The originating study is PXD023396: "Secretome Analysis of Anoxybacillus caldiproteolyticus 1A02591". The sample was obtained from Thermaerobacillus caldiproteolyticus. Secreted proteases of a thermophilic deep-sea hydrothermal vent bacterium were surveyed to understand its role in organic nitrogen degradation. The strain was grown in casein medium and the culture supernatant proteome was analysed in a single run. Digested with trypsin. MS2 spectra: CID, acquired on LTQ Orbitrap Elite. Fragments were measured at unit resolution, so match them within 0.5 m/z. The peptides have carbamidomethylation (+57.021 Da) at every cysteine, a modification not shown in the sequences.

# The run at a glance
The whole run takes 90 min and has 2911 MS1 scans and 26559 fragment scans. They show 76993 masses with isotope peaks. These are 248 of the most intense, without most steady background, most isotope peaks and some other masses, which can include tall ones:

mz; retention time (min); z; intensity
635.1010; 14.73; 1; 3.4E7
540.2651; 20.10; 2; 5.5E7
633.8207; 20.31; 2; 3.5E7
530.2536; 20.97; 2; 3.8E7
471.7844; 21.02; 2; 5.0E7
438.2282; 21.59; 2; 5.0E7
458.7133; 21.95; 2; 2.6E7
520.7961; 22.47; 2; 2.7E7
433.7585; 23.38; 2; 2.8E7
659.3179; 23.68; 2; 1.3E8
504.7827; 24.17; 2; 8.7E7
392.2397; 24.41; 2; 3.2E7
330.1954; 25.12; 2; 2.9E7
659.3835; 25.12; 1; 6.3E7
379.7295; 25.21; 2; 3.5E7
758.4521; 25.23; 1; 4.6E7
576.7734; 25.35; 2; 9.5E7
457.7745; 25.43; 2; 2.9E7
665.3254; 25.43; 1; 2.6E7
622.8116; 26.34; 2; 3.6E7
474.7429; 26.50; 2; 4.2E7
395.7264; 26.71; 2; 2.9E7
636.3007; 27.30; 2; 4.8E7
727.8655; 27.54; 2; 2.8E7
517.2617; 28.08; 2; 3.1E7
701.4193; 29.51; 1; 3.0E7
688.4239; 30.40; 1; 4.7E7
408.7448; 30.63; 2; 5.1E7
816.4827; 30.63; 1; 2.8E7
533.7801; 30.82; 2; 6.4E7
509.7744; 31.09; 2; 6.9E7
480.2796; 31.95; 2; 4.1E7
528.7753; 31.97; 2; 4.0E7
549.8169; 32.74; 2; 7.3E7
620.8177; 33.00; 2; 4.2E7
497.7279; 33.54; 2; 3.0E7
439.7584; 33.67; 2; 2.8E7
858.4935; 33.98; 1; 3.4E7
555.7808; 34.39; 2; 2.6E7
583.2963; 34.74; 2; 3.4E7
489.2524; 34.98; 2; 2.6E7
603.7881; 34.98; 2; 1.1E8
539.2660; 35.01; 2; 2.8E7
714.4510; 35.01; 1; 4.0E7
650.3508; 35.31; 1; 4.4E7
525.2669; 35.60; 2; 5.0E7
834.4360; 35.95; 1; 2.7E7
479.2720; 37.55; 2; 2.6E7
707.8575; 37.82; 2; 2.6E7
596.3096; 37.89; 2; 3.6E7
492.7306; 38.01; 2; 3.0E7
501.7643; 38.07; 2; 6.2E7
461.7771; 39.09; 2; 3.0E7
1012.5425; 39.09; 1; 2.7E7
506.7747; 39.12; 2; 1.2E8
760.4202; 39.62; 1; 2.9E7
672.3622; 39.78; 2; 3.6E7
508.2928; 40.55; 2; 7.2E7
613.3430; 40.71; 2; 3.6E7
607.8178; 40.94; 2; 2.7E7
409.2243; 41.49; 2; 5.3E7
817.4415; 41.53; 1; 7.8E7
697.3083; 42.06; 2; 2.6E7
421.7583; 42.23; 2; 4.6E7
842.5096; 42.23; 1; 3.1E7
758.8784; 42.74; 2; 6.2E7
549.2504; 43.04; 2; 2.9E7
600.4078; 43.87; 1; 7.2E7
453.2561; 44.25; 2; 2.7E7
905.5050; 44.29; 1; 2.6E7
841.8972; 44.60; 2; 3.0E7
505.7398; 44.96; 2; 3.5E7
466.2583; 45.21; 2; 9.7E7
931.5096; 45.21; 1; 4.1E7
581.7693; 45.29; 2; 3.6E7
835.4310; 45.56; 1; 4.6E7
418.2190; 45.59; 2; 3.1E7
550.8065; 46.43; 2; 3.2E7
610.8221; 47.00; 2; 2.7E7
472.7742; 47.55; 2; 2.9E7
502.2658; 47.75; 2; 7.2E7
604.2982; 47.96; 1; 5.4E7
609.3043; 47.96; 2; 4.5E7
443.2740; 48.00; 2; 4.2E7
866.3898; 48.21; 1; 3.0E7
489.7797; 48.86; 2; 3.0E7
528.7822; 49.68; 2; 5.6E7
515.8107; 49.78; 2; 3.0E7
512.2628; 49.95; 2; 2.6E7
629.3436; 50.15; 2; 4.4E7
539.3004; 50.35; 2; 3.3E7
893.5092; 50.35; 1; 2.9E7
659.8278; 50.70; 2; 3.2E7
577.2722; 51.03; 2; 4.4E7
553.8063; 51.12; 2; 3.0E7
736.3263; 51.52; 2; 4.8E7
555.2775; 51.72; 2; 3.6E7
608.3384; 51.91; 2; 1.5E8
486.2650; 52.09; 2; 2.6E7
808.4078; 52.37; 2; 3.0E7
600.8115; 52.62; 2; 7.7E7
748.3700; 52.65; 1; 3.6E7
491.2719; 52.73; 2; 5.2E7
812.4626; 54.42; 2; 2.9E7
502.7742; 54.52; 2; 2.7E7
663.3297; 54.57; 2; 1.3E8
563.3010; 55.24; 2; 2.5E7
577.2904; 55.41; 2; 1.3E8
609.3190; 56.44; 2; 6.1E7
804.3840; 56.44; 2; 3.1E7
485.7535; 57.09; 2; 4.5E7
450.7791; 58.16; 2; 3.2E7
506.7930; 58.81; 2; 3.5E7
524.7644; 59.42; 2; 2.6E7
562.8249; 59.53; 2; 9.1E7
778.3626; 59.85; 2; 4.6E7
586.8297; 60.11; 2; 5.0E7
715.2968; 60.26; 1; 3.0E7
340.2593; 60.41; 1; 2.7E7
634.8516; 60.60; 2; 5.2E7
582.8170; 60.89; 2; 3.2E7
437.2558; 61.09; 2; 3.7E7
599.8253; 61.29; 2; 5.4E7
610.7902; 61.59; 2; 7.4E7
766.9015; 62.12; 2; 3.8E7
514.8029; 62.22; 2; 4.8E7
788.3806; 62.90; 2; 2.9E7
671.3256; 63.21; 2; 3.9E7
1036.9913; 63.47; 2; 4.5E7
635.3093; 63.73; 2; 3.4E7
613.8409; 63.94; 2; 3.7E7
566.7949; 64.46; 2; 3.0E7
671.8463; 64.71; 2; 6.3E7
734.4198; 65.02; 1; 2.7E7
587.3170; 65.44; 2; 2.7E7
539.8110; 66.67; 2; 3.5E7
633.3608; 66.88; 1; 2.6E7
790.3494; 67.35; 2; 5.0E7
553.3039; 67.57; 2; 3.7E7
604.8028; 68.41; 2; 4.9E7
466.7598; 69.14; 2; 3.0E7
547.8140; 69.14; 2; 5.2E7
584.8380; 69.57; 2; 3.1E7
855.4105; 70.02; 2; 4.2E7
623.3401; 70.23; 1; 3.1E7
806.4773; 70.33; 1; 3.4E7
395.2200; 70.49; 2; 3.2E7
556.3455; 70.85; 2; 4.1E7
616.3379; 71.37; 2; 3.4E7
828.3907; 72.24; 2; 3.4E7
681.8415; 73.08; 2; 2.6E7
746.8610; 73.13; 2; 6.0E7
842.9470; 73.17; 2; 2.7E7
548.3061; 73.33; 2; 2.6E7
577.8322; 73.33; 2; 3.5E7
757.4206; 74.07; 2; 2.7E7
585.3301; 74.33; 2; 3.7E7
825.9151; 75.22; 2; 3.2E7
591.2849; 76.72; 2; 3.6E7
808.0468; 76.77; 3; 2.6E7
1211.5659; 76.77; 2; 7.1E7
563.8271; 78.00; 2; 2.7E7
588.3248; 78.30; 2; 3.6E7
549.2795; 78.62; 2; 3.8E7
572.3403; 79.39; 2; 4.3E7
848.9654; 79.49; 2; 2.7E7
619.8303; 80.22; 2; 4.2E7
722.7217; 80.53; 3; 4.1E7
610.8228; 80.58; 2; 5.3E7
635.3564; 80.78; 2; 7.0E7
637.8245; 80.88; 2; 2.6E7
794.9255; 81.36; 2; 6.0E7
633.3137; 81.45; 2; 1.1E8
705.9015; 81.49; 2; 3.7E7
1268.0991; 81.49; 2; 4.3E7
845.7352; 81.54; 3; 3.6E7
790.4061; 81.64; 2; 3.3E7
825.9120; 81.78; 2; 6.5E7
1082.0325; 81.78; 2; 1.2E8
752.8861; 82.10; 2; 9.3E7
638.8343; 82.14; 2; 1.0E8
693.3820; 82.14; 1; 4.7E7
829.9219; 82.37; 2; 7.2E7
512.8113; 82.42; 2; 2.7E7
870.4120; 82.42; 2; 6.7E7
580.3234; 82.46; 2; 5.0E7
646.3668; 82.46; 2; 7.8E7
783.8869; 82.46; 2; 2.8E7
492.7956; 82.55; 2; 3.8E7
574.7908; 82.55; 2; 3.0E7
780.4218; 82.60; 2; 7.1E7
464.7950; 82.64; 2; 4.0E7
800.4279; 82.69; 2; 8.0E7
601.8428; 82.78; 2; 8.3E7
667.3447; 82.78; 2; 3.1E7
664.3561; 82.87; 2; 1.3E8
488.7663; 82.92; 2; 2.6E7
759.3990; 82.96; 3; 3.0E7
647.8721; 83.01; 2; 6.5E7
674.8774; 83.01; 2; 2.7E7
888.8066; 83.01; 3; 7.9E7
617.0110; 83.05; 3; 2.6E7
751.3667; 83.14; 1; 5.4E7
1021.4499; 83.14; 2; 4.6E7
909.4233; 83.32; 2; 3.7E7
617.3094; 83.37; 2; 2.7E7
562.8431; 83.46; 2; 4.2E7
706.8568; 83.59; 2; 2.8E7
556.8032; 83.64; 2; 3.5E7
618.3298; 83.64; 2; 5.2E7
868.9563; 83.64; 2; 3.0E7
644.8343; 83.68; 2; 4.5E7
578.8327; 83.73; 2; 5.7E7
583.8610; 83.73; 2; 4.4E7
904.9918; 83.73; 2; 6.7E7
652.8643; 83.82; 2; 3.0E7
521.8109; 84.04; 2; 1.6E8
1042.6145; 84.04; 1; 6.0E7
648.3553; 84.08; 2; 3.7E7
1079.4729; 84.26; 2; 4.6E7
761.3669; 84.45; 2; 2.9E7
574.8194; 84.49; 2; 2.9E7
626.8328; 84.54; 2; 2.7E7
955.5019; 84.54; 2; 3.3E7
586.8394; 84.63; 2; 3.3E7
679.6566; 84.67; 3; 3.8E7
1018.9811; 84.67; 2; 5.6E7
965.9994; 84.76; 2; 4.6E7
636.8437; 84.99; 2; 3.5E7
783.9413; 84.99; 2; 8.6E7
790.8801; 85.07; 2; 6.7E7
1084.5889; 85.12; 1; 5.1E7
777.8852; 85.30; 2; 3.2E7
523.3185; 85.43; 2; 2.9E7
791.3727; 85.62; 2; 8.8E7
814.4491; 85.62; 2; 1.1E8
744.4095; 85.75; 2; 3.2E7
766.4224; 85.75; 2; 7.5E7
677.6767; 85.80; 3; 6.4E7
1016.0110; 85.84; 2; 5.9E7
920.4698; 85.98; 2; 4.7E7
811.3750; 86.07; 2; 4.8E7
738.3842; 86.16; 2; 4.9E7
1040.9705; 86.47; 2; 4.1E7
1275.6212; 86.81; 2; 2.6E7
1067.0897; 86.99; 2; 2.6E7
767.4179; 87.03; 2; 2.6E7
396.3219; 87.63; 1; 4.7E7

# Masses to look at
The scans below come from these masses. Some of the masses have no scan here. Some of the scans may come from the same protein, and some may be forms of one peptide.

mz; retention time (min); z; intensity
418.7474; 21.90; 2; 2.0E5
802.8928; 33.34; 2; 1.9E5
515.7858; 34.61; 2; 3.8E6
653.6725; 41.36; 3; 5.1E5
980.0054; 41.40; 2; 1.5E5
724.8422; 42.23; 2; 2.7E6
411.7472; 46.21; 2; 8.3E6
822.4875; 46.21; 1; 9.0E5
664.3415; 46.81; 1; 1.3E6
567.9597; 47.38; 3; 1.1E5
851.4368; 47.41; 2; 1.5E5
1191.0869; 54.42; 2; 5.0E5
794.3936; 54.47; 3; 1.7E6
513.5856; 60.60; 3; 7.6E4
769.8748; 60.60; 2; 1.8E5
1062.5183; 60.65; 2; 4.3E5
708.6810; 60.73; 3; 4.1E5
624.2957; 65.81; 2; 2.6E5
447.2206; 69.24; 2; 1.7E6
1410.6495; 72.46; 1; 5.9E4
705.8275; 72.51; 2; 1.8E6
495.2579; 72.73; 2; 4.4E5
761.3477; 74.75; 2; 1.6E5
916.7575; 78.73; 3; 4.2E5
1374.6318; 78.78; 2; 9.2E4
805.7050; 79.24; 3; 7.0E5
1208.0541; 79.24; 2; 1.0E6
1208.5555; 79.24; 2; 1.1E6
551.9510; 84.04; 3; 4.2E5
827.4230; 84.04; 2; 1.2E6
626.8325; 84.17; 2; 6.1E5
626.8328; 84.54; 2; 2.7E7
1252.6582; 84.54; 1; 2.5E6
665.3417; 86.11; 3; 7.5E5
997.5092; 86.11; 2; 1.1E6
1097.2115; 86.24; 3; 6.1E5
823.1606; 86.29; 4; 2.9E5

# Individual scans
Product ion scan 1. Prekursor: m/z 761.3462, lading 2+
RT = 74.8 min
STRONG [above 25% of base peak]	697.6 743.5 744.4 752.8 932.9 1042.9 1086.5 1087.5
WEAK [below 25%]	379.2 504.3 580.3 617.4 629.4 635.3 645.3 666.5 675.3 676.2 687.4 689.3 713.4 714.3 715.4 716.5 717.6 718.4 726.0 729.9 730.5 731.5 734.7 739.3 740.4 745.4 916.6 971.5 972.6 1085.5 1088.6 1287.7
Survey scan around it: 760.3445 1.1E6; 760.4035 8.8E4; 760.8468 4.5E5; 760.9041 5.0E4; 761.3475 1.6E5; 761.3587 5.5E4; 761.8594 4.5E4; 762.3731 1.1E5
Fragment assignments: nothing assigned
Assignment: no reliable match

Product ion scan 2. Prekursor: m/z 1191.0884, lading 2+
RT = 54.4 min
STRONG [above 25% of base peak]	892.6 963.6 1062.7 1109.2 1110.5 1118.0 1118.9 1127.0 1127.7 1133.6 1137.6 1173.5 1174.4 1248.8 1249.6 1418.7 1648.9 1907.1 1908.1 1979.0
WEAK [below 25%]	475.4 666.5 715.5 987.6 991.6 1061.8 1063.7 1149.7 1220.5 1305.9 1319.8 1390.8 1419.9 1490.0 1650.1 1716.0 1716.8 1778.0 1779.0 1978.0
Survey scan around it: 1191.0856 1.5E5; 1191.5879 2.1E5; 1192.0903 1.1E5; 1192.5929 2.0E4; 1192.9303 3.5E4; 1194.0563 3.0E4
Fragment assignments: 1418.7 (b13), 1248.8 (b11), 1062.7 (b9), 1908.1 (b17 isotope), 1648.9 (b15), 1249.6 (b11 isotope), 1907.1 (b17), 892.6 (b7), 963.6 (y8), 1979.0 (b18 isotope), 1133.6 (y10), 1390.8 (y13), 666.5 (b5), 1650.1 (b15 isotope), 1779.0 (b16 isotope), 1978.0 (b18), 1778.0 (b16), 475.4 (y4), 1716.0 (y16), 1319.8 (y12), 1419.9 (b13 isotope), 1149.7 (b10), 991.6 (b8), 1063.7 (b9 isotope), 1061.8 (y19^2), 715.5 (y6-H2O), 1305.9 (b12), 1490.0 (y14)
Assignment: CVYSRPEVASVGLTEEEAKEK
Posterior probability: 99%
Protein: Dihydrolipoyl dehydrogenase (HNR31_000138, A0A7W0BYF8, Thermaerobacillus caldiproteolyticus)

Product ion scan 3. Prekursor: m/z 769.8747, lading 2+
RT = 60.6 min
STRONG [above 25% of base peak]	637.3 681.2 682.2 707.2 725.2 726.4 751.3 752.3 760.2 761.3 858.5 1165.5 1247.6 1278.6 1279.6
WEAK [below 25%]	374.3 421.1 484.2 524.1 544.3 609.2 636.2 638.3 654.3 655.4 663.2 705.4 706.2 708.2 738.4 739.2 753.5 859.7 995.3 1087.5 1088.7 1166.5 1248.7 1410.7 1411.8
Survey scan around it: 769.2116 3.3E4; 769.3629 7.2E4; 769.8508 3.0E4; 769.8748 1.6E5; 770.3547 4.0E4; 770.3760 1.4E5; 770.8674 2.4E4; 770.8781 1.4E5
Fragment assignments: 681.2 (b6), 1278.6 (b11), 682.2 (b6 isotope), 1165.5 (b10), 858.5 (y7), 1279.6 (b11 isotope), 1247.6 (y11), 1410.7 (y12), 1166.5 (b10 isotope), 1087.5 (y10), 1411.8 (y12 isotope), 544.3 (y5), 995.3 (b8), 663.2 (b6-H2O), 374.3 (y3), 1248.7 (y11 isotope), 1088.7 (y10 isotope)
Assignment: KYCGGDWQGIINK
Posterior probability: 99%
Protein: Cyclomaltodextrin glucanotransferase (HNR31_000327, A0A7V9Z401, Thermaerobacillus caldiproteolyticus)

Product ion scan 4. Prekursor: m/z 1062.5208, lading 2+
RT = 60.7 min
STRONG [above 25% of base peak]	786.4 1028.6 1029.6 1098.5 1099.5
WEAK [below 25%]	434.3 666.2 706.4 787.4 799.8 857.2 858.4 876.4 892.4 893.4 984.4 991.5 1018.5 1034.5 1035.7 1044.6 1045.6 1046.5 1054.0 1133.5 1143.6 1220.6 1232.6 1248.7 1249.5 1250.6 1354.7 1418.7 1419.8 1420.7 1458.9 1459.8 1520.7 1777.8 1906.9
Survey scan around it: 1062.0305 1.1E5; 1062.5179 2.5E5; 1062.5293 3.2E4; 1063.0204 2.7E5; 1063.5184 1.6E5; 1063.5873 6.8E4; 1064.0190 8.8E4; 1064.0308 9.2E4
Against scan 2, the neutral mass is about 257.14 Da lighter. The peaks in common include that scan's b5, b7, b8, b11, b13, b16 and b17. Moved by the same mass: scan 2's y8 to 706.4 (y6 here), y10 to 876.4 (y8 here), y13 to 1133.5 (y11 here), y14 to 1232.6 (y12 here), y16 to 1458.9 (y14 here).
Fragment assignments: 1044.6 (b9-H2O or y10-H2O), 876.4 (y8), 1248.7 (b11), 1249.5 (b11 isotope), 892.4 (b7), 666.2 (b5), 1458.9 (y14), 991.5 (b8), 1133.5 (y11), 1459.8 (y14 isotope), 1418.7 (b13), 893.4 (b7 isotope), 1034.5 (a9), 1906.9 (b17), 1232.6 (y12), 706.4 (y6), 1220.6 (a11), 1777.8 (b16)
Assignment: CVYSRPEVASVGLTEEEAK
Posterior probability: 90%
Protein: Dihydrolipoyl dehydrogenase (HNR31_000138, A0A7W0BYF8, Thermaerobacillus caldiproteolyticus)

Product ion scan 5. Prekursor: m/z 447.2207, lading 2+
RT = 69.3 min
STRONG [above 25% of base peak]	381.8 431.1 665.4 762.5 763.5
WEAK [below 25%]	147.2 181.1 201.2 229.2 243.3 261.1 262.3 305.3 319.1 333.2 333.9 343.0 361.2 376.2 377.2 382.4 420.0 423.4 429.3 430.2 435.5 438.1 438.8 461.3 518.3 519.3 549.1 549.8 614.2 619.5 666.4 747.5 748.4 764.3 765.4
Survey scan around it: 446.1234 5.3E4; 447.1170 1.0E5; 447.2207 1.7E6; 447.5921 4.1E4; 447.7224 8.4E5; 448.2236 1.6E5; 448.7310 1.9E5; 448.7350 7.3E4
Fragment assignments: 381.8 (y6^2), 762.5 (y6), 665.4 (y5), 763.5 (y6 isotope), 518.3 (y4), 666.4 (y5 isotope), 333.2 (y5^2), 376.2 (b3), 201.2 (a2), 747.5 (b6), 519.3 (y4 isotope), 229.2 (b2), 377.2 (b3 isotope), 147.2 (y1), 619.5 (b5), 461.3 (y3)
Assignment: MPFGWQK
Posterior probability: 99%
Protein: Cyclomaltodextrin glucanotransferase (HNR31_000327, A0A7V9Z401, Thermaerobacillus caldiproteolyticus)

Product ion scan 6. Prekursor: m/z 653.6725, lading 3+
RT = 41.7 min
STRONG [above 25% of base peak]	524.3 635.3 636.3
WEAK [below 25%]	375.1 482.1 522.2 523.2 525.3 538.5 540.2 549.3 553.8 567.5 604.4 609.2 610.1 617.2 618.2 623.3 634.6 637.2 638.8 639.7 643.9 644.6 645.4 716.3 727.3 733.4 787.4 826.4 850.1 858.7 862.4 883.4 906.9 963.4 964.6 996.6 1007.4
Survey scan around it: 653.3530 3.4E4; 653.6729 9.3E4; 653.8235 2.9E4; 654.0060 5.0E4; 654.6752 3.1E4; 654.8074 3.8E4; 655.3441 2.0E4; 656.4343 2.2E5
Relative to scan 2, the neutral mass is about 422.17 Da lighter. Shared peaks include scan 2's y8. Shifted by that mass: that scan's b10 to 727.3 (b7 here), b11 to 826.4 (b8 here), b12 to 883.4 (b9 here), b13 to 996.6 (b10 here).
Fragment assignments: 858.7 (y16^2), 883.4 (b9), 963.4 (y8), 733.4 (y6), 617.2 (y11^2), 716.3 (y6-NH3), 862.4 (y7), 567.5 (y10^2), 996.6 (b10), 826.4 (b8), 549.3 (b11^2), 623.3 (b6-NH3), 964.6 (y8 isotope), 604.4 (y5), 482.1 (y8^2), 727.3 (b7), 906.9 (b17^2)
Assignment: SRPEVASVGLTEEEAKEK
Posterior probability: 99%
Protein: Dihydrolipoyl dehydrogenase (HNR31_000138, A0A7W0BYF8, Thermaerobacillus caldiproteolyticus)

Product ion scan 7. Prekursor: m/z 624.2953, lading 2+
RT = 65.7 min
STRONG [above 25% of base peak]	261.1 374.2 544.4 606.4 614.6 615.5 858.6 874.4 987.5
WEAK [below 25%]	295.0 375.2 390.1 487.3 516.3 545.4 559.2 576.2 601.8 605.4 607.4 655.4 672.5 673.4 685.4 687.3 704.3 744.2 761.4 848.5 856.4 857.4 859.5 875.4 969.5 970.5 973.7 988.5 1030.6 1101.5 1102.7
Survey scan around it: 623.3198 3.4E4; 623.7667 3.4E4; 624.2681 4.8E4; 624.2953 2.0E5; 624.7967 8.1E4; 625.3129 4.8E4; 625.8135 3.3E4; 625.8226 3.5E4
Compared with scan 3, this peptide measures about 291.16 Da lighter. Shared peaks include scan 3's y3, y5 and y7. Shifted by that mass: scan 3's b6 to 390.1 (b4 here), b8 to 704.3 (b6 here), b10 to 874.4 (b8 here), b11 to 987.5 (b9 here).
Fragment assignments: 615.5 (precursor-H2O^2), 544.4 (y5), 374.2 (y3), 987.5 (b9), 858.6 (y7), 874.4 (b8), 261.1 (y2), 672.5 (y6), 1030.6 (y9), 545.4 (y5 isotope), 390.1 (b4), 859.5 (y7 isotope), 704.3 (b6), 988.5 (b9 isotope), 857.4 (b8-NH3), 576.2 (b5), 856.4 (b8-H2O), 970.5 (b9-NH3), 1101.5 (b10), 655.4 (y6-NH3), 744.2 (b7-NH3), 875.4 (b8 isotope), 375.2 (y3 isotope), 487.3 (y4 or y8^2), 1102.7 (b10 isotope), 761.4 (b7), 673.4 (y6 isotope), 687.3 (b6-NH3), 969.5 (b9-H2O)
Assignment: CGGDWQGIINK
Posterior probability: 99%
Protein: Cyclomaltodextrin glucanotransferase (HNR31_000327, A0A7V9Z401, Thermaerobacillus caldiproteolyticus)

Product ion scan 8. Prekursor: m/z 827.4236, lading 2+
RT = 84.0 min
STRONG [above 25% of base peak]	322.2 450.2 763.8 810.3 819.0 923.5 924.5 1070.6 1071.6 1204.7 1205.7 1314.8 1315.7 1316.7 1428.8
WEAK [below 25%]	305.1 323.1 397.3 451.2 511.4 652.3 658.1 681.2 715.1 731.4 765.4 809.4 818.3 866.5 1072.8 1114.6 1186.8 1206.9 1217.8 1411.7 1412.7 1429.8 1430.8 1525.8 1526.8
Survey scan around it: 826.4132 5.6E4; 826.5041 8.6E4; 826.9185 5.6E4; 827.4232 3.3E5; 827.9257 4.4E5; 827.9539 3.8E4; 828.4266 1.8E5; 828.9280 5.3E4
Fragment assignments: 1314.8 (y11), 1315.7 (y11 isotope), 923.5 (y8), 450.2 (y3), 1070.6 (y9), 1204.7 (b11), 1205.7 (b11 isotope), 924.5 (y8 isotope), 1071.6 (y9 isotope), 763.8 (y13^2), 322.2 (b3-H2O), 1428.8 (y12), 1429.8 (y12 isotope), 658.1 (y11^2), 652.3 (y5), 818.3 (precursor-H2O^2), 1411.7 (y12-NH3), 715.1 (y12^2), 451.2 (y3 isotope), 765.4 (y6), 731.4 (b6), 866.5 (y7), 1412.7 (y12-NH3 isotope), 1525.8 (y13), 1217.8 (y10)
Assignment: KPNPFFGTLSDFQR
Posterior probability: 99%
Protein: Cyclomaltodextrin glucanotransferase (HNR31_000327, A0A7V9Z401, Thermaerobacillus caldiproteolyticus)

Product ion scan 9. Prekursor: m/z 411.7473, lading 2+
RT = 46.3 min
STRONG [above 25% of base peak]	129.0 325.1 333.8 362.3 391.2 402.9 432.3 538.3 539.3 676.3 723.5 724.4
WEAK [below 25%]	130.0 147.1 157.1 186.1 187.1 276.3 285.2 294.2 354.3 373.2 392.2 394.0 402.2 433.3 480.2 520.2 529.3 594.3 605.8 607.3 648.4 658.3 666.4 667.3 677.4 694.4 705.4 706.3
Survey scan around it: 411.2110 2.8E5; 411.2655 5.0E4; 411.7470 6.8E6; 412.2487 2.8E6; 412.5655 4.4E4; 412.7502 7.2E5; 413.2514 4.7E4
Fragment assignments: 723.5 (y6), 538.3 (y4), 333.8 (y5^2), 362.3 (y6^2), 402.9 (precursor-H2O^2), 676.3 (b6), 391.2 (y3), 724.4 (y6 isotope), 432.3 (b4), 129.0 (a2 or y1-H2O), 539.3 (y4 isotope), 666.4 (y5), 147.1 (y1), 677.4 (b6 isotope), 705.4 (y6-H2O), 392.2 (y3 isotope), 520.2 (y4-H2O), 433.3 (b4 isotope), 285.2 (b3), 667.3 (y5 isotope), 658.3 (b6-H2O), 157.1 (b2), 294.2 (y2), 529.3 (b5), 373.2 (y3-H2O), 276.3 (y2-H2O)
Assignment: VGKFPFK
Posterior probability: 99%
Protein: Dihydrolipoyl dehydrogenase (HNR31_000138, A0A7W0BYF8, Thermaerobacillus caldiproteolyticus)

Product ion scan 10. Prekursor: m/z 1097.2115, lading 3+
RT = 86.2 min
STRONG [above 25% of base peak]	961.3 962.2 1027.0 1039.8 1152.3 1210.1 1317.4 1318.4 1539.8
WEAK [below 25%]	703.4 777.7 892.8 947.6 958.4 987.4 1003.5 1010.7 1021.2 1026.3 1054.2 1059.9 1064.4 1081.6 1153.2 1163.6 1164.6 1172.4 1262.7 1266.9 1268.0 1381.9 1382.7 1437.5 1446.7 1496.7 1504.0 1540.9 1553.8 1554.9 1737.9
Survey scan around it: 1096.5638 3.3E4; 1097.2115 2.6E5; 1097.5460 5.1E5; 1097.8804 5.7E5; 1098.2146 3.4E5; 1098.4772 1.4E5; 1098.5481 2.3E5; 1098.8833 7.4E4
Fragment assignments: 961.3 (y18^2), 1027.0 (y29^3), 1317.4 (y25^2), 1210.1 (y23^2), 1152.3 (y22^2), 1163.6 (y11), 777.7 (y15^2), 1553.8 (y15), 947.6 (y9), 1266.9 (y24^2), 1010.7 (y19^2), 1164.6 (y11 isotope), 892.8 (y17^2), 1554.9 (y15 isotope), 1381.9 (y26^2), 1064.4 (b20^2), 1504.0 (y28^2), 1262.7 (y12), 987.4 (b9), 1172.4 (b22^2), 703.4 (y7), 1496.7 (y14), 1437.5 (b27^2 or y27-H2O^2)
Assignment: IVADEETNDLLGVHMVGPHVTDMISEAGLAR
Posterior probability: 99%
Protein: Dihydrolipoyl dehydrogenase (HNR31_000138, A0A7W0BYF8, Thermaerobacillus caldiproteolyticus)

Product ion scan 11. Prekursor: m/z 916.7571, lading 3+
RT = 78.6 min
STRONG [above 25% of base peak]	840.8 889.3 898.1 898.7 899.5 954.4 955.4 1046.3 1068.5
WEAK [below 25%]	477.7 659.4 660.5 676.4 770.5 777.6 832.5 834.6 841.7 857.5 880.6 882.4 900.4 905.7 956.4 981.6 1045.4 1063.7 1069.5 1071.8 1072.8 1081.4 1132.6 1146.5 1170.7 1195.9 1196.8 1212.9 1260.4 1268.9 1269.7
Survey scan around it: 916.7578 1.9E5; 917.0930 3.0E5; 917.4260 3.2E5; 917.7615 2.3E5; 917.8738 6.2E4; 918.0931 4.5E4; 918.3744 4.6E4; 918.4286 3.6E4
Fragment assignments: 954.4 (y8), 898.1 (b17^2), 955.4 (y8 isotope), 1068.5 (y9), 1081.4 (y20^2), 1071.8 (b20^2), 1268.9 (y23^2), 777.6 (y14^2), 1045.4 (y19^2), 659.4 (b6), 1069.5 (y9 isotope), 857.5 (y7), 770.5 (y6)
Assignment: VIIDFAPNHTSPASETNPSYMEN[Deamidated]GR
Posterior probability: 80%
Protein: Cyclomaltodextrin glucanotransferase (HNR31_000327, A0A7V9Z401, Thermaerobacillus caldiproteolyticus), if the peptide is right

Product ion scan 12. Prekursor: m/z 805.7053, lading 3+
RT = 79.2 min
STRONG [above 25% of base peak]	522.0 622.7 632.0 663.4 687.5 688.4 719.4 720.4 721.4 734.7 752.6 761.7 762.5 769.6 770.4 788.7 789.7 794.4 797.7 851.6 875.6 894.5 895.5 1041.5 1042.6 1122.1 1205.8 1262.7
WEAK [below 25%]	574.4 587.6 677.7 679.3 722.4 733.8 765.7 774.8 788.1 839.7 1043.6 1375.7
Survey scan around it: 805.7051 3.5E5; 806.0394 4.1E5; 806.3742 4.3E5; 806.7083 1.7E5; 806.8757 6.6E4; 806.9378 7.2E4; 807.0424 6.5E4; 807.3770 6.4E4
Fragment assignments: 894.5 (y8), 720.4 (y6), 761.7 (b15^2), 895.5 (y8 isotope), 1041.5 (y9), 663.4 (y5), 752.6 (b15-H2O^2), 733.8 (y14^2), 839.7 (b17-H2O^2 or y16-NH3^2)
Assignment: FVDGNTSNNPSGALFSSGCTNLR
Posterior probability: 90%
Protein: Cyclomaltodextrin glucanotransferase (HNR31_000327, A0A7V9Z401, Thermaerobacillus caldiproteolyticus)

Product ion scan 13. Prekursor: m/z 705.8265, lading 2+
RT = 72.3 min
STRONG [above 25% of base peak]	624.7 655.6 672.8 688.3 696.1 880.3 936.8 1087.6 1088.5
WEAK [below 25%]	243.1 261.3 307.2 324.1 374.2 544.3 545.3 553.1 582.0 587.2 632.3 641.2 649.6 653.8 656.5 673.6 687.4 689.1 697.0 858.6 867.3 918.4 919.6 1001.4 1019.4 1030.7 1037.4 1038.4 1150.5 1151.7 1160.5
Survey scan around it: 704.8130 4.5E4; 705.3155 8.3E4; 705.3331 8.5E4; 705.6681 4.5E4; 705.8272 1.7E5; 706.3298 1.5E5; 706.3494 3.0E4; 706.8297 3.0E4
Against scan 3, this peptide measures about 128.10 Da lighter. Shared peaks include that scan's y3, y5, y7 and y10. Moved by the same mass: scan 3's b6 to 553.1 (b5 here), b8 to 867.3 (b7 here), b10 to 1037.4 (b9 here), b11 to 1150.5 (b10 here).
Fragment assignments: 1087.6 (y10), 624.7 (y11^2), 1088.5 (y10 isotope), 374.2 (y3), 324.1 (b2), 544.3 (y5), 1037.4 (b9), 858.6 (y7), 1150.5 (b10), 261.3 (y2), 243.1 (y2-H2O), 553.1 (b5), 1038.4 (b9 isotope), 867.3 (b7), 545.3 (y5 isotope), 1019.4 (b9-H2O), 1030.7 (y9), 307.2 (b2-NH3)
Assignment: YCGGDWQGIINK
Posterior probability: 99%
Protein: Cyclomaltodextrin glucanotransferase (HNR31_000327, A0A7V9Z401, Thermaerobacillus caldiproteolyticus)

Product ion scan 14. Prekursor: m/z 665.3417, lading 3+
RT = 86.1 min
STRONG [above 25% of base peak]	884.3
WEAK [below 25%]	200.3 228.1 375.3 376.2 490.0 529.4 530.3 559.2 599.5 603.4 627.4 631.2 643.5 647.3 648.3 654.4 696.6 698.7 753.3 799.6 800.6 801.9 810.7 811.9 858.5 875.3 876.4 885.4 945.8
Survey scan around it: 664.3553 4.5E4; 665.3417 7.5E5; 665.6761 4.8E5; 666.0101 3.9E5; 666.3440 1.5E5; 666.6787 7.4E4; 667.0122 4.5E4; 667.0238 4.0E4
Fragment assignments: 884.3 (y15^2), 810.7 (y14^2), 696.6 (y12^2), 753.3 (y13^2), 228.1 (b2), 200.3 (a2), 490.0 (y8^2), 375.3 (b3), 599.5 (y5), 627.4 (y16^3)
Assignment: NLFDLADLNHQNPVIDR
Posterior probability: 90%
Protein: Cyclomaltodextrin glucanotransferase (HNR31_000327, A0A7V9Z401, Thermaerobacillus caldiproteolyticus)

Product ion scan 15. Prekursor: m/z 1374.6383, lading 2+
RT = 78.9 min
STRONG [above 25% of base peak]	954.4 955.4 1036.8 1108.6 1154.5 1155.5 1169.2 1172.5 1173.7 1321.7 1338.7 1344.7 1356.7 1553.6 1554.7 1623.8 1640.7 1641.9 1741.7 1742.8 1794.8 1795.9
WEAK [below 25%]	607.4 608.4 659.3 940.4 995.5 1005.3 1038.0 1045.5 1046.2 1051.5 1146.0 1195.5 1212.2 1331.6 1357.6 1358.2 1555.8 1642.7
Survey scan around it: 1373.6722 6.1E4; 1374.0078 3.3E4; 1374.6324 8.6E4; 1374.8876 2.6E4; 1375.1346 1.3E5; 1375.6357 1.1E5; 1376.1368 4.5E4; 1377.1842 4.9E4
Fragment assignments: 1553.6 (y14), 954.4 (y8), 1154.5 (y21^2), 1554.7 (y14 isotope), 1640.7 (y15), 1741.7 (y16), 1795.9 (b17 isotope), 1794.8 (b17), 1742.8 (y16 isotope), 955.4 (y8 isotope), 1108.6 (b10), 1045.5 (y19^2), 1195.5 (b11), 607.4 (y5), 1212.2 (y22^2), 659.3 (b6)
Assignment: VIIDFAPNHTSPASETNPSYMEN[Deamidated]GR
Posterior probability: 80%
Protein: Cyclomaltodextrin glucanotransferase (HNR31_000327, A0A7V9Z401, Thermaerobacillus caldiproteolyticus), if the peptide is right

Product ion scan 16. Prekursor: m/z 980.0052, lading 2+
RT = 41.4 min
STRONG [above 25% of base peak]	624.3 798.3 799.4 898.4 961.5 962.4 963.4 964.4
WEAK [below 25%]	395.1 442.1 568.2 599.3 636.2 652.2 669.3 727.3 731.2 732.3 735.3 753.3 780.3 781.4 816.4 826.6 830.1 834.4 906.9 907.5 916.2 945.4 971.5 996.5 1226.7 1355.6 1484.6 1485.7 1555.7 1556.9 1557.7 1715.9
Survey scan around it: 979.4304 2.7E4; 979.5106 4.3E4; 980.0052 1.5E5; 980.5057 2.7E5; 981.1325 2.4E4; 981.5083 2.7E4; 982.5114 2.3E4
Same neutral mass as scan 6, in a different charge state and at about the same time. The peaks in common include that scan's b7, b8, b10, b17^2 and y8.
Fragment assignments: 963.4 (y8), 798.3 (a8), 964.4 (y8 isotope), 906.9 (b17^2), 1555.7 (b15), 945.4 (y8-H2O), 727.3 (b7), 1484.6 (b14), 1556.9 (b15 isotope), 1485.7 (b14 isotope), 826.6 (b8), 1226.7 (b12), 1355.6 (b13), 996.5 (b10), 1715.9 (y16)
Assignment: SRPEVASVGLTEEEAKEK
Posterior probability: 99%
Protein: Dihydrolipoyl dehydrogenase (HNR31_000138, A0A7W0BYF8, Thermaerobacillus caldiproteolyticus)

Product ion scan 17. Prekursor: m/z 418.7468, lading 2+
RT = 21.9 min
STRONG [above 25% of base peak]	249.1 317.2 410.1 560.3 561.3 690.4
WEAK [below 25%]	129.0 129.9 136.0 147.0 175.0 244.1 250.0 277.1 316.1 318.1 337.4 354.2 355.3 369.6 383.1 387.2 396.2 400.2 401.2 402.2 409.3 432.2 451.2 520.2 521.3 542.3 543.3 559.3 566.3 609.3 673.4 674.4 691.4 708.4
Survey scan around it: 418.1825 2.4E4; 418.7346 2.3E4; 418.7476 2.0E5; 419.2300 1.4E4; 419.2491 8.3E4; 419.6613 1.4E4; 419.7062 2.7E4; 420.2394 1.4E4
Fragment assignments: 560.3 (y5), 249.1 (a2), 410.1 (precursor-H2O^2), 561.3 (y5 isotope), 690.4 (b6), 317.2 (y3), 520.2 (b4), 277.1 (b2), 432.2 (y4), 673.4 (y6), 147.0 (y1), 691.4 (b6 isotope), 387.2 (b3-H2O), 542.3 (y5-H2O), 521.3 (b4 isotope), 674.4 (y6 isotope)
Assignment: YLKDAVK
Posterior probability: 99%
Protein: Cyclomaltodextrin glucanotransferase (HNR31_000327, A0A7V9Z401, Thermaerobacillus caldiproteolyticus)

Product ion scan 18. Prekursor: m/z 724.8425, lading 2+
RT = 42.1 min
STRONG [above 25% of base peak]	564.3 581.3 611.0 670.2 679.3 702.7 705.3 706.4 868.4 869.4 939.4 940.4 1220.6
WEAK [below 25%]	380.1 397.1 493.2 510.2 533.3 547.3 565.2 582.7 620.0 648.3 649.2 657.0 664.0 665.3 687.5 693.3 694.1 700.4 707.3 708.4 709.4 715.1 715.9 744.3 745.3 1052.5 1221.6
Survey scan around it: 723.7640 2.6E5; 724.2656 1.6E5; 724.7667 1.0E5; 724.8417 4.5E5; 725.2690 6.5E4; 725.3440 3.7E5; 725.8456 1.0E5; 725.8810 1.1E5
Fragment assignments: 611.0 (y11^2), 939.4 (y8), 868.4 (y7), 705.3 (y6), 564.3 (b6-NH3), 706.4 (y6 isotope), 869.4 (y7 isotope), 940.4 (y8 isotope), 1220.6 (y11), 581.3 (b6), 648.3 (y5), 1052.5 (y9), 493.2 (b5-NH3), 510.2 (b5), 1221.6 (y11 isotope), 744.3 (b7), 380.1 (b4-NH3), 397.1 (b4), 533.3 (y4), 565.2 (b6-NH3 isotope), 649.2 (y5 isotope), 745.3 (b7 isotope)
Assignment: NNPALAYGDTEQR
Posterior probability: 99%
Protein: Cyclomaltodextrin glucanotransferase (HNR31_000327, A0A7V9Z401, Thermaerobacillus caldiproteolyticus)

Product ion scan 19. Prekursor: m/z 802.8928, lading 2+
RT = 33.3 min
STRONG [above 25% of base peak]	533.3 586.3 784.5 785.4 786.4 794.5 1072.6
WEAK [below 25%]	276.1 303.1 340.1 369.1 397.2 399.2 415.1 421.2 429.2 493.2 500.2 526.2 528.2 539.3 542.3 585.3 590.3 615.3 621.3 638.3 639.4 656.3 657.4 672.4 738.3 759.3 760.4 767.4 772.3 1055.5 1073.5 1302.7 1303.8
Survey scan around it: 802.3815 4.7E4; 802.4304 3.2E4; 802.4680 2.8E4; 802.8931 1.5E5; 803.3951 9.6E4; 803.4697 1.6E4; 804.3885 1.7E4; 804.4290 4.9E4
Fragment assignments: 1072.6 (b10), 533.3 (y4), 1073.5 (b10 isotope), 1302.7 (b12), 303.1 (y2), 638.3 (a6), 1303.8 (b12 isotope), 1055.5 (b10-NH3), 415.1 (y3-NH3)
Assignment: RNNPALAYGDTEQR
Posterior probability: 60%
Protein: Cyclomaltodextrin glucanotransferase (HNR31_000327, A0A7V9Z401, Thermaerobacillus caldiproteolyticus), if the peptide is right

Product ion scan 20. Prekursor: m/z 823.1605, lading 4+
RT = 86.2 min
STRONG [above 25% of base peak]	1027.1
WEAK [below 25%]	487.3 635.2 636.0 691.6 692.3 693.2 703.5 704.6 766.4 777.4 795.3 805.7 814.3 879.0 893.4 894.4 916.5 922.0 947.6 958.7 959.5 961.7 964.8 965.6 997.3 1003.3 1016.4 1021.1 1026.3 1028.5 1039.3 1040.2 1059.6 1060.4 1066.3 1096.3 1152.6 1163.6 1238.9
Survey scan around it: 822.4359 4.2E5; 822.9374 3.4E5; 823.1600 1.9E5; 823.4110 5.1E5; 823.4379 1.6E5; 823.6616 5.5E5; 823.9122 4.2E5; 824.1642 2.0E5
Fragment assignments: 703.5 (y7), 1059.6 (y30^3), 693.2 (y20^3), 1163.6 (y11), 704.6 (y7 isotope)
Assignment: IVADEETNDLLGVHMVGPHVTDMISEAGLAR
Posterior probability: 90%
Protein: Dihydrolipoyl dehydrogenase (HNR31_000138, A0A7W0BYF8, Thermaerobacillus caldiproteolyticus)

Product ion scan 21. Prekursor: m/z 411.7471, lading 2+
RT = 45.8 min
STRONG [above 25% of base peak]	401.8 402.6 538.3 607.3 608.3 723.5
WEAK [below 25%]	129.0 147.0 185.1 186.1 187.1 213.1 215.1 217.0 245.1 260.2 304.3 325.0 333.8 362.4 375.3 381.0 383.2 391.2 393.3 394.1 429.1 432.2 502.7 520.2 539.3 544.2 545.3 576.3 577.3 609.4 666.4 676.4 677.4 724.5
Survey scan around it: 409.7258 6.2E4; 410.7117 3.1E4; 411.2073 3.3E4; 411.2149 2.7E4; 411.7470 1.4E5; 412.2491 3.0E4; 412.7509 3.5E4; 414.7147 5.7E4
The same precursor as scan 9. Recurring here: that scan's b6, y1, y3, y4, y5, y5^2, y6 and y6^2.
Fragment assignments: 402.6 (precursor-H2O^2), 723.5 (y6), 538.3 (y4), 362.4 (y6^2), 333.8 (y5^2), 676.4 (b6), 391.2 (y3), 724.5 (y6 isotope), 432.2 (b4), 129.0 (a2 or y1-H2O), 666.4 (y5), 539.3 (y4 isotope), 147.0 (y1), 677.4 (b6 isotope), 520.2 (y4-H2O)
Assignment: VGKFPFK
Posterior probability: 99%
Protein: Dihydrolipoyl dehydrogenase (HNR31_000138, A0A7W0BYF8, Thermaerobacillus caldiproteolyticus)

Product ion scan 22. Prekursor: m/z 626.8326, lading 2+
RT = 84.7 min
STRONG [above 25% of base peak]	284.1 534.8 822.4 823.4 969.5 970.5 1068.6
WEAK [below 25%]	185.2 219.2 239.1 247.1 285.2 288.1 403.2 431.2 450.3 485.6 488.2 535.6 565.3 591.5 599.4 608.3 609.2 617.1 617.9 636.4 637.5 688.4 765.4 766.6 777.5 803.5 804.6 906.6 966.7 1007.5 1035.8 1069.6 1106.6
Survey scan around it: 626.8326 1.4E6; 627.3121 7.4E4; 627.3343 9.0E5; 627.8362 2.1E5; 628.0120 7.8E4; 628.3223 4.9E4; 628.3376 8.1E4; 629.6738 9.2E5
Fragment assignments: 969.5 (y9), 822.4 (y8), 534.8 (y10^2), 970.5 (y9 isotope), 823.4 (y8 isotope), 1068.6 (y10), 284.1 (b3), 617.9 (precursor-H2O^2), 636.4 (y6), 765.4 (y7), 1069.6 (y10 isotope), 431.2 (b4), 565.3 (y5), 403.2 (a4), 1106.6 (b11), 488.2 (b5), 485.6 (y9^2), 1007.5 (b10), 185.2 (b2), 766.6 (y7 isotope), 688.4 (b7), 450.3 (y4), 803.5 (b8), 599.4 (b6-H2O), 637.5 (y6 isotope), 591.5 (y11^2)
Assignment: ALVFGEADGFVK
Posterior probability: 99%
Protein: Dihydrolipoyl dehydrogenase (HNR31_000138, A0A7W0BYF8, Thermaerobacillus caldiproteolyticus)

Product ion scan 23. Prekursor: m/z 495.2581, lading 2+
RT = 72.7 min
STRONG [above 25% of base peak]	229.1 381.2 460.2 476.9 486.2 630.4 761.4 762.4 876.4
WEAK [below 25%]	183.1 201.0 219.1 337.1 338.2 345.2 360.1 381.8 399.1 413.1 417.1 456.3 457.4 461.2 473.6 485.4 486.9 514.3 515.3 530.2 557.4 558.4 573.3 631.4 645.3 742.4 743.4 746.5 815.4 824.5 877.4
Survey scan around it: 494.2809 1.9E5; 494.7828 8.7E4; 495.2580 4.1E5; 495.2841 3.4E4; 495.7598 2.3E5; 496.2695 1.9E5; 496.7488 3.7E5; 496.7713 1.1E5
Fragment assignments: 761.4 (y7), 630.4 (y6), 460.2 (y4), 486.2 (precursor-H2O^2), 762.4 (y7 isotope), 229.1 (b2), 381.2 (y7^2), 876.4 (y8), 530.2 (b5), 631.4 (y6 isotope), 573.3 (y5), 345.2 (y3), 417.1 (b4), 201.0 (a2), 461.2 (y4 isotope), 645.3 (b6), 360.1 (b3), 399.1 (b4-H2O), 877.4 (y8 isotope), 815.4 (b8)
Assignment: IDMGIDGIR
Posterior probability: 99%
Protein: Cyclomaltodextrin glucanotransferase (HNR31_000327, A0A7V9Z401, Thermaerobacillus caldiproteolyticus)

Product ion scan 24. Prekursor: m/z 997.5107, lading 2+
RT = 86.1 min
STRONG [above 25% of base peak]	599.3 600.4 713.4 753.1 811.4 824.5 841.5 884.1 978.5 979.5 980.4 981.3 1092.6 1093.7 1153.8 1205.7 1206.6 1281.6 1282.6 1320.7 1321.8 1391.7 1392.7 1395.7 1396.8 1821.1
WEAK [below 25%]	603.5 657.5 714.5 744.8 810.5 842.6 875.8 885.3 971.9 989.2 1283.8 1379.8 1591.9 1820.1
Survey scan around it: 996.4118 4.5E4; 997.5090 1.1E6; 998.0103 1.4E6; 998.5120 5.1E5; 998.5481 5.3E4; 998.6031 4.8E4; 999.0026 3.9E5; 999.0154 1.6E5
The same neutral mass as scan 14, at another charge and at about the same time. Recurring here: that scan's y5, y13^2, y14^2 and y15^2.
Fragment assignments: 599.3 (y5), 1205.7 (y10), 753.1 (y13^2), 1092.6 (y9), 1395.7 (b12), 884.1 (y15^2), 978.5 (y8), 1320.7 (y11), 713.4 (y6), 1391.7 (y12), 1206.6 (y10 isotope), 841.5 (y7), 1281.6 (b11), 1093.7 (y9 isotope), 1321.8 (y11 isotope), 979.5 (y8 isotope), 1392.7 (y12 isotope), 600.4 (y5 isotope), 1396.8 (b12 isotope), 1282.6 (b11 isotope), 1820.1 (b16), 810.5 (y14^2), 714.5 (y6 isotope), 842.6 (y7 isotope), 603.5 (b5 or y10^2), 1591.9 (b14)
Assignment: NLFDLADLNHQNPVIDR
Posterior probability: 99%
Protein: Cyclomaltodextrin glucanotransferase (HNR31_000327, A0A7V9Z401, Thermaerobacillus caldiproteolyticus)

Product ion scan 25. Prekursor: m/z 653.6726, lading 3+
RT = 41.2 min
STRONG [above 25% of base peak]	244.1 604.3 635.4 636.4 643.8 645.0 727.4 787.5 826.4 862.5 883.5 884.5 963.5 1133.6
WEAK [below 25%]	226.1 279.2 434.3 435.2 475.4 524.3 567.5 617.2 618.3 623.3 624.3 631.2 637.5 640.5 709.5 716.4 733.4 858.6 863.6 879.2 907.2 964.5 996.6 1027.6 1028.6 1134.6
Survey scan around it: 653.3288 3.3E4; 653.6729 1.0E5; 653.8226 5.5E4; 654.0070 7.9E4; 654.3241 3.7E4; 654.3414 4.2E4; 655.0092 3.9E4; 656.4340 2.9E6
The same neutral mass as scan 16, in a different charge state and at about the same time. Shared peaks include that scan's b7, b8, b10, b17^2 and y8.
Fragment assignments: 244.1 (b2), 883.5 (b9), 963.5 (y8), 862.5 (y7), 826.4 (b8), 884.5 (b9 isotope), 1133.6 (y10), 727.4 (b7), 604.3 (y5), 226.1 (b2-H2O), 733.4 (y6), 996.6 (b10), 907.2 (b17^2), 716.4 (y6-NH3), 964.5 (y8 isotope), 567.5 (y10^2), 617.2 (y11^2), 623.3 (b6-NH3), 863.6 (y7 isotope), 858.6 (y16^2), 640.5 (b6), 709.5 (b7-H2O), 475.4 (y4), 1134.6 (y10 isotope)
Assignment: SRPEVASVGLTEEEAKEK
Posterior probability: 99%
Protein: Dihydrolipoyl dehydrogenase (HNR31_000138, A0A7W0BYF8, Thermaerobacillus caldiproteolyticus)

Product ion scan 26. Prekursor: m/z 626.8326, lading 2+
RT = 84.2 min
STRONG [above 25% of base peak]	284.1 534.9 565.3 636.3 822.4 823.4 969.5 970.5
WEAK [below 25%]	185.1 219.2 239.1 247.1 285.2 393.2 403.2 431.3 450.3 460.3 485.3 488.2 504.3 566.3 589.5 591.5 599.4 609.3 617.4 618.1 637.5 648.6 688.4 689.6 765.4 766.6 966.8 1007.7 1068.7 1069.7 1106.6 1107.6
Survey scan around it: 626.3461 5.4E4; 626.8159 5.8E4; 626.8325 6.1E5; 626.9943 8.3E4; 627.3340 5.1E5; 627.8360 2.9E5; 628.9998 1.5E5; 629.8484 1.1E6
The same precursor as scan 22. The peaks in common include scan 22's y6, y7, y8, y9, y9^2, y10, y10^2 and y11^2.
Fragment assignments: 969.5 (y9), 822.4 (y8), 534.9 (y10^2), 970.5 (y9 isotope), 823.4 (y8 isotope), 565.3 (y5), 636.3 (y6), 284.1 (b3), 1068.7 (y10), 617.4 (b6), 765.4 (y7), 1106.6 (b11), 688.4 (b7), 431.3 (b4), 1069.7 (y10 isotope), 485.3 (y9^2), 488.2 (b5), 566.3 (y5 isotope), 599.4 (b6-H2O), 393.2 (y3), 766.6 (y7 isotope), 185.1 (b2), 1107.6 (b11 isotope), 460.3 (a5), 450.3 (y4), 591.5 (y11^2)
Assignment: ALVFGEADGFVK
Posterior probability: 99%
Protein: Dihydrolipoyl dehydrogenase (HNR31_000138, A0A7W0BYF8, Thermaerobacillus caldiproteolyticus)

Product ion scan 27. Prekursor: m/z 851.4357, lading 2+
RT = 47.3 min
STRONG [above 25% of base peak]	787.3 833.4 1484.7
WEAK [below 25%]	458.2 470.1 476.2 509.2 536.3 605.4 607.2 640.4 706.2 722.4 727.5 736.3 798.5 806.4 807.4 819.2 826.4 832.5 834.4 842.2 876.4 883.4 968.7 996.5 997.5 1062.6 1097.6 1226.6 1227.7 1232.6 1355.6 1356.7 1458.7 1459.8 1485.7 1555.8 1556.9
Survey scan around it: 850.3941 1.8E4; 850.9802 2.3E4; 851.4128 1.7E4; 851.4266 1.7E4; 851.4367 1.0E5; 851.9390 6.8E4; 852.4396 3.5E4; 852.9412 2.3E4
Compared with scan 6, this peptide measures about 257.14 Da lighter. Recurring here: scan 6's b8, b9 and b10. Moved by the same mass: that scan's b7 to 470.1 (b4 here), y6 to 476.2 (y4 here), y8 to 706.2 (y6 here).
Fragment assignments: 1484.7 (b14), 1226.6 (b12), 826.4 (b8), 1485.7 (b14 isotope), 996.5 (b10), 1458.7 (y14), 1555.8 (b15), 476.2 (y4), 876.4 (y8), 1355.6 (b13), 706.2 (y6), 1556.9 (b15 isotope), 1097.6 (b11), 997.5 (b10 isotope), 1356.7 (b13 isotope), 470.1 (b4), 1459.8 (y14 isotope), 640.4 (b6), 458.2 (y4-H2O), 1062.6 (y10), 1232.6 (y12), 1227.7 (b12 isotope), 883.4 (b9)
Assignment: SRPEVASVGLTEEEAK
Posterior probability: 99%
Protein: Dihydrolipoyl dehydrogenase (HNR31_000138, A0A7W0BYF8, Thermaerobacillus caldiproteolyticus)

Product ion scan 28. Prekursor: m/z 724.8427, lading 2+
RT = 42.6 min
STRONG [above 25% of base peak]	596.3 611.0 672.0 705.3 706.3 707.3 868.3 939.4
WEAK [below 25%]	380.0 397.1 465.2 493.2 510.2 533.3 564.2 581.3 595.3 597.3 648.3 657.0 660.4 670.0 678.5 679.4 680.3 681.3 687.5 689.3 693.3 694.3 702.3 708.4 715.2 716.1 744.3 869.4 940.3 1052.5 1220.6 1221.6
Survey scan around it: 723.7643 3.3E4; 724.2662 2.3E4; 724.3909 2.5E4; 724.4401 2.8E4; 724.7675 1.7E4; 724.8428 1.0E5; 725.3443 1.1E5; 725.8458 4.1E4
Same precursor as scan 18. Recurring here: scan 18's y4, y5, y6, y7, y8, y9, y11 and y11^2.
Fragment assignments: 611.0 (y11^2), 868.3 (y7), 705.3 (y6), 939.4 (y8), 564.2 (b6-NH3), 940.3 (y8 isotope), 869.4 (y7 isotope), 493.2 (b5-NH3), 1220.6 (y11), 1052.5 (y9), 510.2 (b5), 581.3 (b6), 744.3 (b7), 648.3 (y5), 397.1 (b4), 1221.6 (y11 isotope), 533.3 (y4)
Assignment: NNPALAYGDTEQR
Posterior probability: 99%
Protein: Cyclomaltodextrin glucanotransferase (HNR31_000327, A0A7V9Z401, Thermaerobacillus caldiproteolyticus)

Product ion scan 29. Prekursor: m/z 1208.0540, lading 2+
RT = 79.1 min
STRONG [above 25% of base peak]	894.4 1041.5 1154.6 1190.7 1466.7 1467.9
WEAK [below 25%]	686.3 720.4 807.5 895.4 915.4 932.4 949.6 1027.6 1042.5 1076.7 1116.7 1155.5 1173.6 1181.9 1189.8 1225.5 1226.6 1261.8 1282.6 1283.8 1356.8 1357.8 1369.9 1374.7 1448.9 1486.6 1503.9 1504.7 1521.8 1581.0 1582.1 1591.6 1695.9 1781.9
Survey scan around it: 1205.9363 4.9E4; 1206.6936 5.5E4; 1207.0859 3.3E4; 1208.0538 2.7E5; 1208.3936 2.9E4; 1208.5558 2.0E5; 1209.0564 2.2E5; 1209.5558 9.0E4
The same neutral mass as scan 12, in a different charge state and at about the same time. Recurring here: that scan's y6, y8 and y9.
Fragment assignments: 1466.7 (y14), 894.4 (y8), 1041.5 (y9), 1467.9 (y14 isotope), 1154.6 (y10), 1190.7 (b12), 807.5 (y7), 1581.0 (y15), 1282.6 (y12), 1155.5 (y10 isotope), 720.4 (y6), 1042.5 (y9 isotope), 895.4 (y8 isotope), 1369.9 (y13), 1504.7 (b15-NH3), 1283.8 (y12 isotope), 1781.9 (y17), 1582.1 (y15 isotope), 1027.6 (y20^2), 1225.5 (y11), 949.6 (b9), 1116.7 (b11-NH3), 1503.9 (b15-H2O), 1261.8 (b13), 1521.8 (b15), 1374.7 (b14), 1591.6 (b16-NH3), 932.4 (b9-NH3), 1448.9 (y14-H2O), 1173.6 (b12-NH3), 1356.8 (b14-H2O), 1695.9 (b17)
Assignment: FVDGNTSNNPSGALFSSGCTNLR
Posterior probability: 99%
Protein: Cyclomaltodextrin glucanotransferase (HNR31_000327, A0A7V9Z401, Thermaerobacillus caldiproteolyticus)

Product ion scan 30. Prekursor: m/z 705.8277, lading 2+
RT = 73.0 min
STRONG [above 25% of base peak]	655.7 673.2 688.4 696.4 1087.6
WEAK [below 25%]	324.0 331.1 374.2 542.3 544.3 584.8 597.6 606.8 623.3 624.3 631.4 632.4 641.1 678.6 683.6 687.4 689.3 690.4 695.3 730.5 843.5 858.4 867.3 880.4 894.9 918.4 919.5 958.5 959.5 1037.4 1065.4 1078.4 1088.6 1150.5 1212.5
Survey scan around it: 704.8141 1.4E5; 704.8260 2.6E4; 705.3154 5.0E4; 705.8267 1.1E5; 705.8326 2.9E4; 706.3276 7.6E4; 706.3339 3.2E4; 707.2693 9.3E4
The same precursor as scan 13. Shared peaks include scan 13's b7, b9, b10, y3, y5, y7, y10 and y11^2.
Fragment assignments: 696.4 (precursor-H2O^2), 1087.6 (y10), 1088.6 (y10 isotope), 544.3 (y5), 324.0 (b2), 1037.4 (b9), 624.3 (y11^2), 374.2 (y3), 858.4 (y7), 867.3 (b7), 1150.5 (b10)
Assignment: YCGGDWQGIINK
Posterior probability: 99%
Protein: Cyclomaltodextrin glucanotransferase (HNR31_000327, A0A7V9Z401, Thermaerobacillus caldiproteolyticus)

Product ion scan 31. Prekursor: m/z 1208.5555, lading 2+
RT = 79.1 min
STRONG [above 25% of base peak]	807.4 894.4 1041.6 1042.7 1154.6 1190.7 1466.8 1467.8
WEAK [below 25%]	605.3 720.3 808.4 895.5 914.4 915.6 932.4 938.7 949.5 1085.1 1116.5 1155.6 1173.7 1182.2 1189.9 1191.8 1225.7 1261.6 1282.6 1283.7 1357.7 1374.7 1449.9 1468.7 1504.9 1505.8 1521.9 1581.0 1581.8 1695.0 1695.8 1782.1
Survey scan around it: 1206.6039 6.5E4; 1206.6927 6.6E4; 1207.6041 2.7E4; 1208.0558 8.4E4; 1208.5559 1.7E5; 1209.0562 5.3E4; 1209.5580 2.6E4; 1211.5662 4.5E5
Fragment assignments: 1466.8 (y14), 894.4 (y8), 1190.7 (b12), 1467.8 (y14 isotope), 1041.6 (y9), 1154.6 (y10), 807.4 (y7 or a8), 1042.7 (y9 isotope), 1282.6 (y12), 1581.0 (y15), 720.3 (y6), 932.4 (b9-NH3), 1155.6 (y10 isotope), 895.5 (y8 isotope), 1191.8 (b12 isotope), 1283.7 (y12 isotope), 1581.8 (y15 isotope), 1225.7 (y11), 1357.7 (b14-NH3), 1782.1 (y17), 1521.9 (b15), 949.5 (b9), 1173.7 (b12-NH3), 1374.7 (b14), 1261.6 (b13), 1695.8 (b17), 1085.1 (y21^2), 1116.5 (b11-NH3), 1695.0 (y16), 1449.9 (y14-NH3)
Assignment: FVDGNTSNNPSGALFSSGCTNLR via the M+1 peak
Posterior probability: 99%
Protein: Cyclomaltodextrin glucanotransferase (HNR31_000327, A0A7V9Z401, Thermaerobacillus caldiproteolyticus)

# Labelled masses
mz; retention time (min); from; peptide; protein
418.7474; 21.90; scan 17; YLKDAVK; Cyclomaltodextrin glucanotransferase (A0A7V9Z401)
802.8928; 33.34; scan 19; RNNPALAYGDTEQR (uncertain); Cyclomaltodextrin glucanotransferase (A0A7V9Z401), if the peptide is right
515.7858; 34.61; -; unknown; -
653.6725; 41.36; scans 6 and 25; SRPEVASVGLTEEEAKEK; Dihydrolipoyl dehydrogenase (A0A7W0BYF8)
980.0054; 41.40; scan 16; SRPEVASVGLTEEEAKEK; Dihydrolipoyl dehydrogenase (A0A7W0BYF8)
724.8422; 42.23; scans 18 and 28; NNPALAYGDTEQR; Cyclomaltodextrin glucanotransferase (A0A7V9Z401)
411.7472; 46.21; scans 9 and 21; VGKFPFK; Dihydrolipoyl dehydrogenase (A0A7W0BYF8)
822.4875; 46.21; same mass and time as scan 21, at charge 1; VGKFPFK; Dihydrolipoyl dehydrogenase (A0A7W0BYF8)
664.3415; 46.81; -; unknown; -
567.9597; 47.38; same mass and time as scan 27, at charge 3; SRPEVASVGLTEEEAK; Dihydrolipoyl dehydrogenase (A0A7W0BYF8)
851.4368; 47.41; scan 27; SRPEVASVGLTEEEAK; Dihydrolipoyl dehydrogenase (A0A7W0BYF8)
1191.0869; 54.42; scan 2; CVYSRPEVASVGLTEEEAKEK; Dihydrolipoyl dehydrogenase (A0A7W0BYF8)
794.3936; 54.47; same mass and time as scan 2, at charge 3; CVYSRPEVASVGLTEEEAKEK; Dihydrolipoyl dehydrogenase (A0A7W0BYF8)
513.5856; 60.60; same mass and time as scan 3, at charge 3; KYCGGDWQGIINK; Cyclomaltodextrin glucanotransferase (A0A7V9Z401)
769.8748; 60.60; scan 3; KYCGGDWQGIINK; Cyclomaltodextrin glucanotransferase (A0A7V9Z401)
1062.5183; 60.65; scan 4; CVYSRPEVASVGLTEEEAK; Dihydrolipoyl dehydrogenase (A0A7W0BYF8)
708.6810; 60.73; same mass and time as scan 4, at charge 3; CVYSRPEVASVGLTEEEAK; Dihydrolipoyl dehydrogenase (A0A7W0BYF8)
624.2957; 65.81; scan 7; CGGDWQGIINK; Cyclomaltodextrin glucanotransferase (A0A7V9Z401)
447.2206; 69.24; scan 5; MPFGWQK; Cyclomaltodextrin glucanotransferase (A0A7V9Z401)
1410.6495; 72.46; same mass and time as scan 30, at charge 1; YCGGDWQGIINK; Cyclomaltodextrin glucanotransferase (A0A7V9Z401)
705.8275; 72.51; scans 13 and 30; YCGGDWQGIINK; Cyclomaltodextrin glucanotransferase (A0A7V9Z401)
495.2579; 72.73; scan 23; IDMGIDGIR; Cyclomaltodextrin glucanotransferase (A0A7V9Z401)
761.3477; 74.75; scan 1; unknown; -
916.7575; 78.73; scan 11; VIIDFAPNHTSPASETNPSYMEN[Deamidated]GR (uncertain); Cyclomaltodextrin glucanotransferase (A0A7V9Z401), if the peptide is right
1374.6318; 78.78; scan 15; VIIDFAPNHTSPASETNPSYMEN[Deamidated]GR (uncertain); Cyclomaltodextrin glucanotransferase (A0A7V9Z401), if the peptide is right
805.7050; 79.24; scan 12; FVDGNTSNNPSGALFSSGCTNLR; Cyclomaltodextrin glucanotransferase (A0A7V9Z401)
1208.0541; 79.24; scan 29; FVDGNTSNNPSGALFSSGCTNLR; Cyclomaltodextrin glucanotransferase (A0A7V9Z401)
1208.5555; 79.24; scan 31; FVDGNTSNNPSGALFSSGCTNLR via the M+1 peak; Cyclomaltodextrin glucanotransferase (A0A7V9Z401)
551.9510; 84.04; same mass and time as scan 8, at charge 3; KPNPFFGTLSDFQR; Cyclomaltodextrin glucanotransferase (A0A7V9Z401)
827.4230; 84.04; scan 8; KPNPFFGTLSDFQR; Cyclomaltodextrin glucanotransferase (A0A7V9Z401)
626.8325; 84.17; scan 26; ALVFGEADGFVK; Dihydrolipoyl dehydrogenase (A0A7W0BYF8)
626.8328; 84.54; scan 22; ALVFGEADGFVK; Dihydrolipoyl dehydrogenase (A0A7W0BYF8)
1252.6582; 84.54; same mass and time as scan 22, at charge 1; ALVFGEADGFVK; Dihydrolipoyl dehydrogenase (A0A7W0BYF8)
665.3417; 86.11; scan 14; NLFDLADLNHQNPVIDR; Cyclomaltodextrin glucanotransferase (A0A7V9Z401)
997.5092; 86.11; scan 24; NLFDLADLNHQNPVIDR; Cyclomaltodextrin glucanotransferase (A0A7V9Z401)
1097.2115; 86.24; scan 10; IVADEETNDLLGVHMVGPHVTDMISEAGLAR; Dihydrolipoyl dehydrogenase (A0A7W0BYF8)
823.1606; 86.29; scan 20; IVADEETNDLLGVHMVGPHVTDMISEAGLAR; Dihydrolipoyl dehydrogenase (A0A7W0BYF8)

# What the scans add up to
- Scans 2, 4, 6, 9, 10, 16, 20, 21, 22, 25, 26 and 27: 7 peptides of Dihydrolipoyl dehydrogenase (HNR31_000138, A0A7W0BYF8, Thermaerobacillus caldiproteolyticus). These scans cover residues 357-377, 383-389 and 394-436 of its 473 residues.
- Scans 3, 5, 7, 8, 12, 13, 14, 17, 18, 23, 24, 28, 29, 30 and 31: 10 peptides of Cyclomaltodextrin glucanotransferase (HNR31_000327, A0A7V9Z401, Thermaerobacillus caldiproteolyticus). These scans cover residues 53-88, 134-147, 220-243, 246-254, 261-267 and 427-439 of its 711 residues. Scans 11, 15 and 19 may belong here too.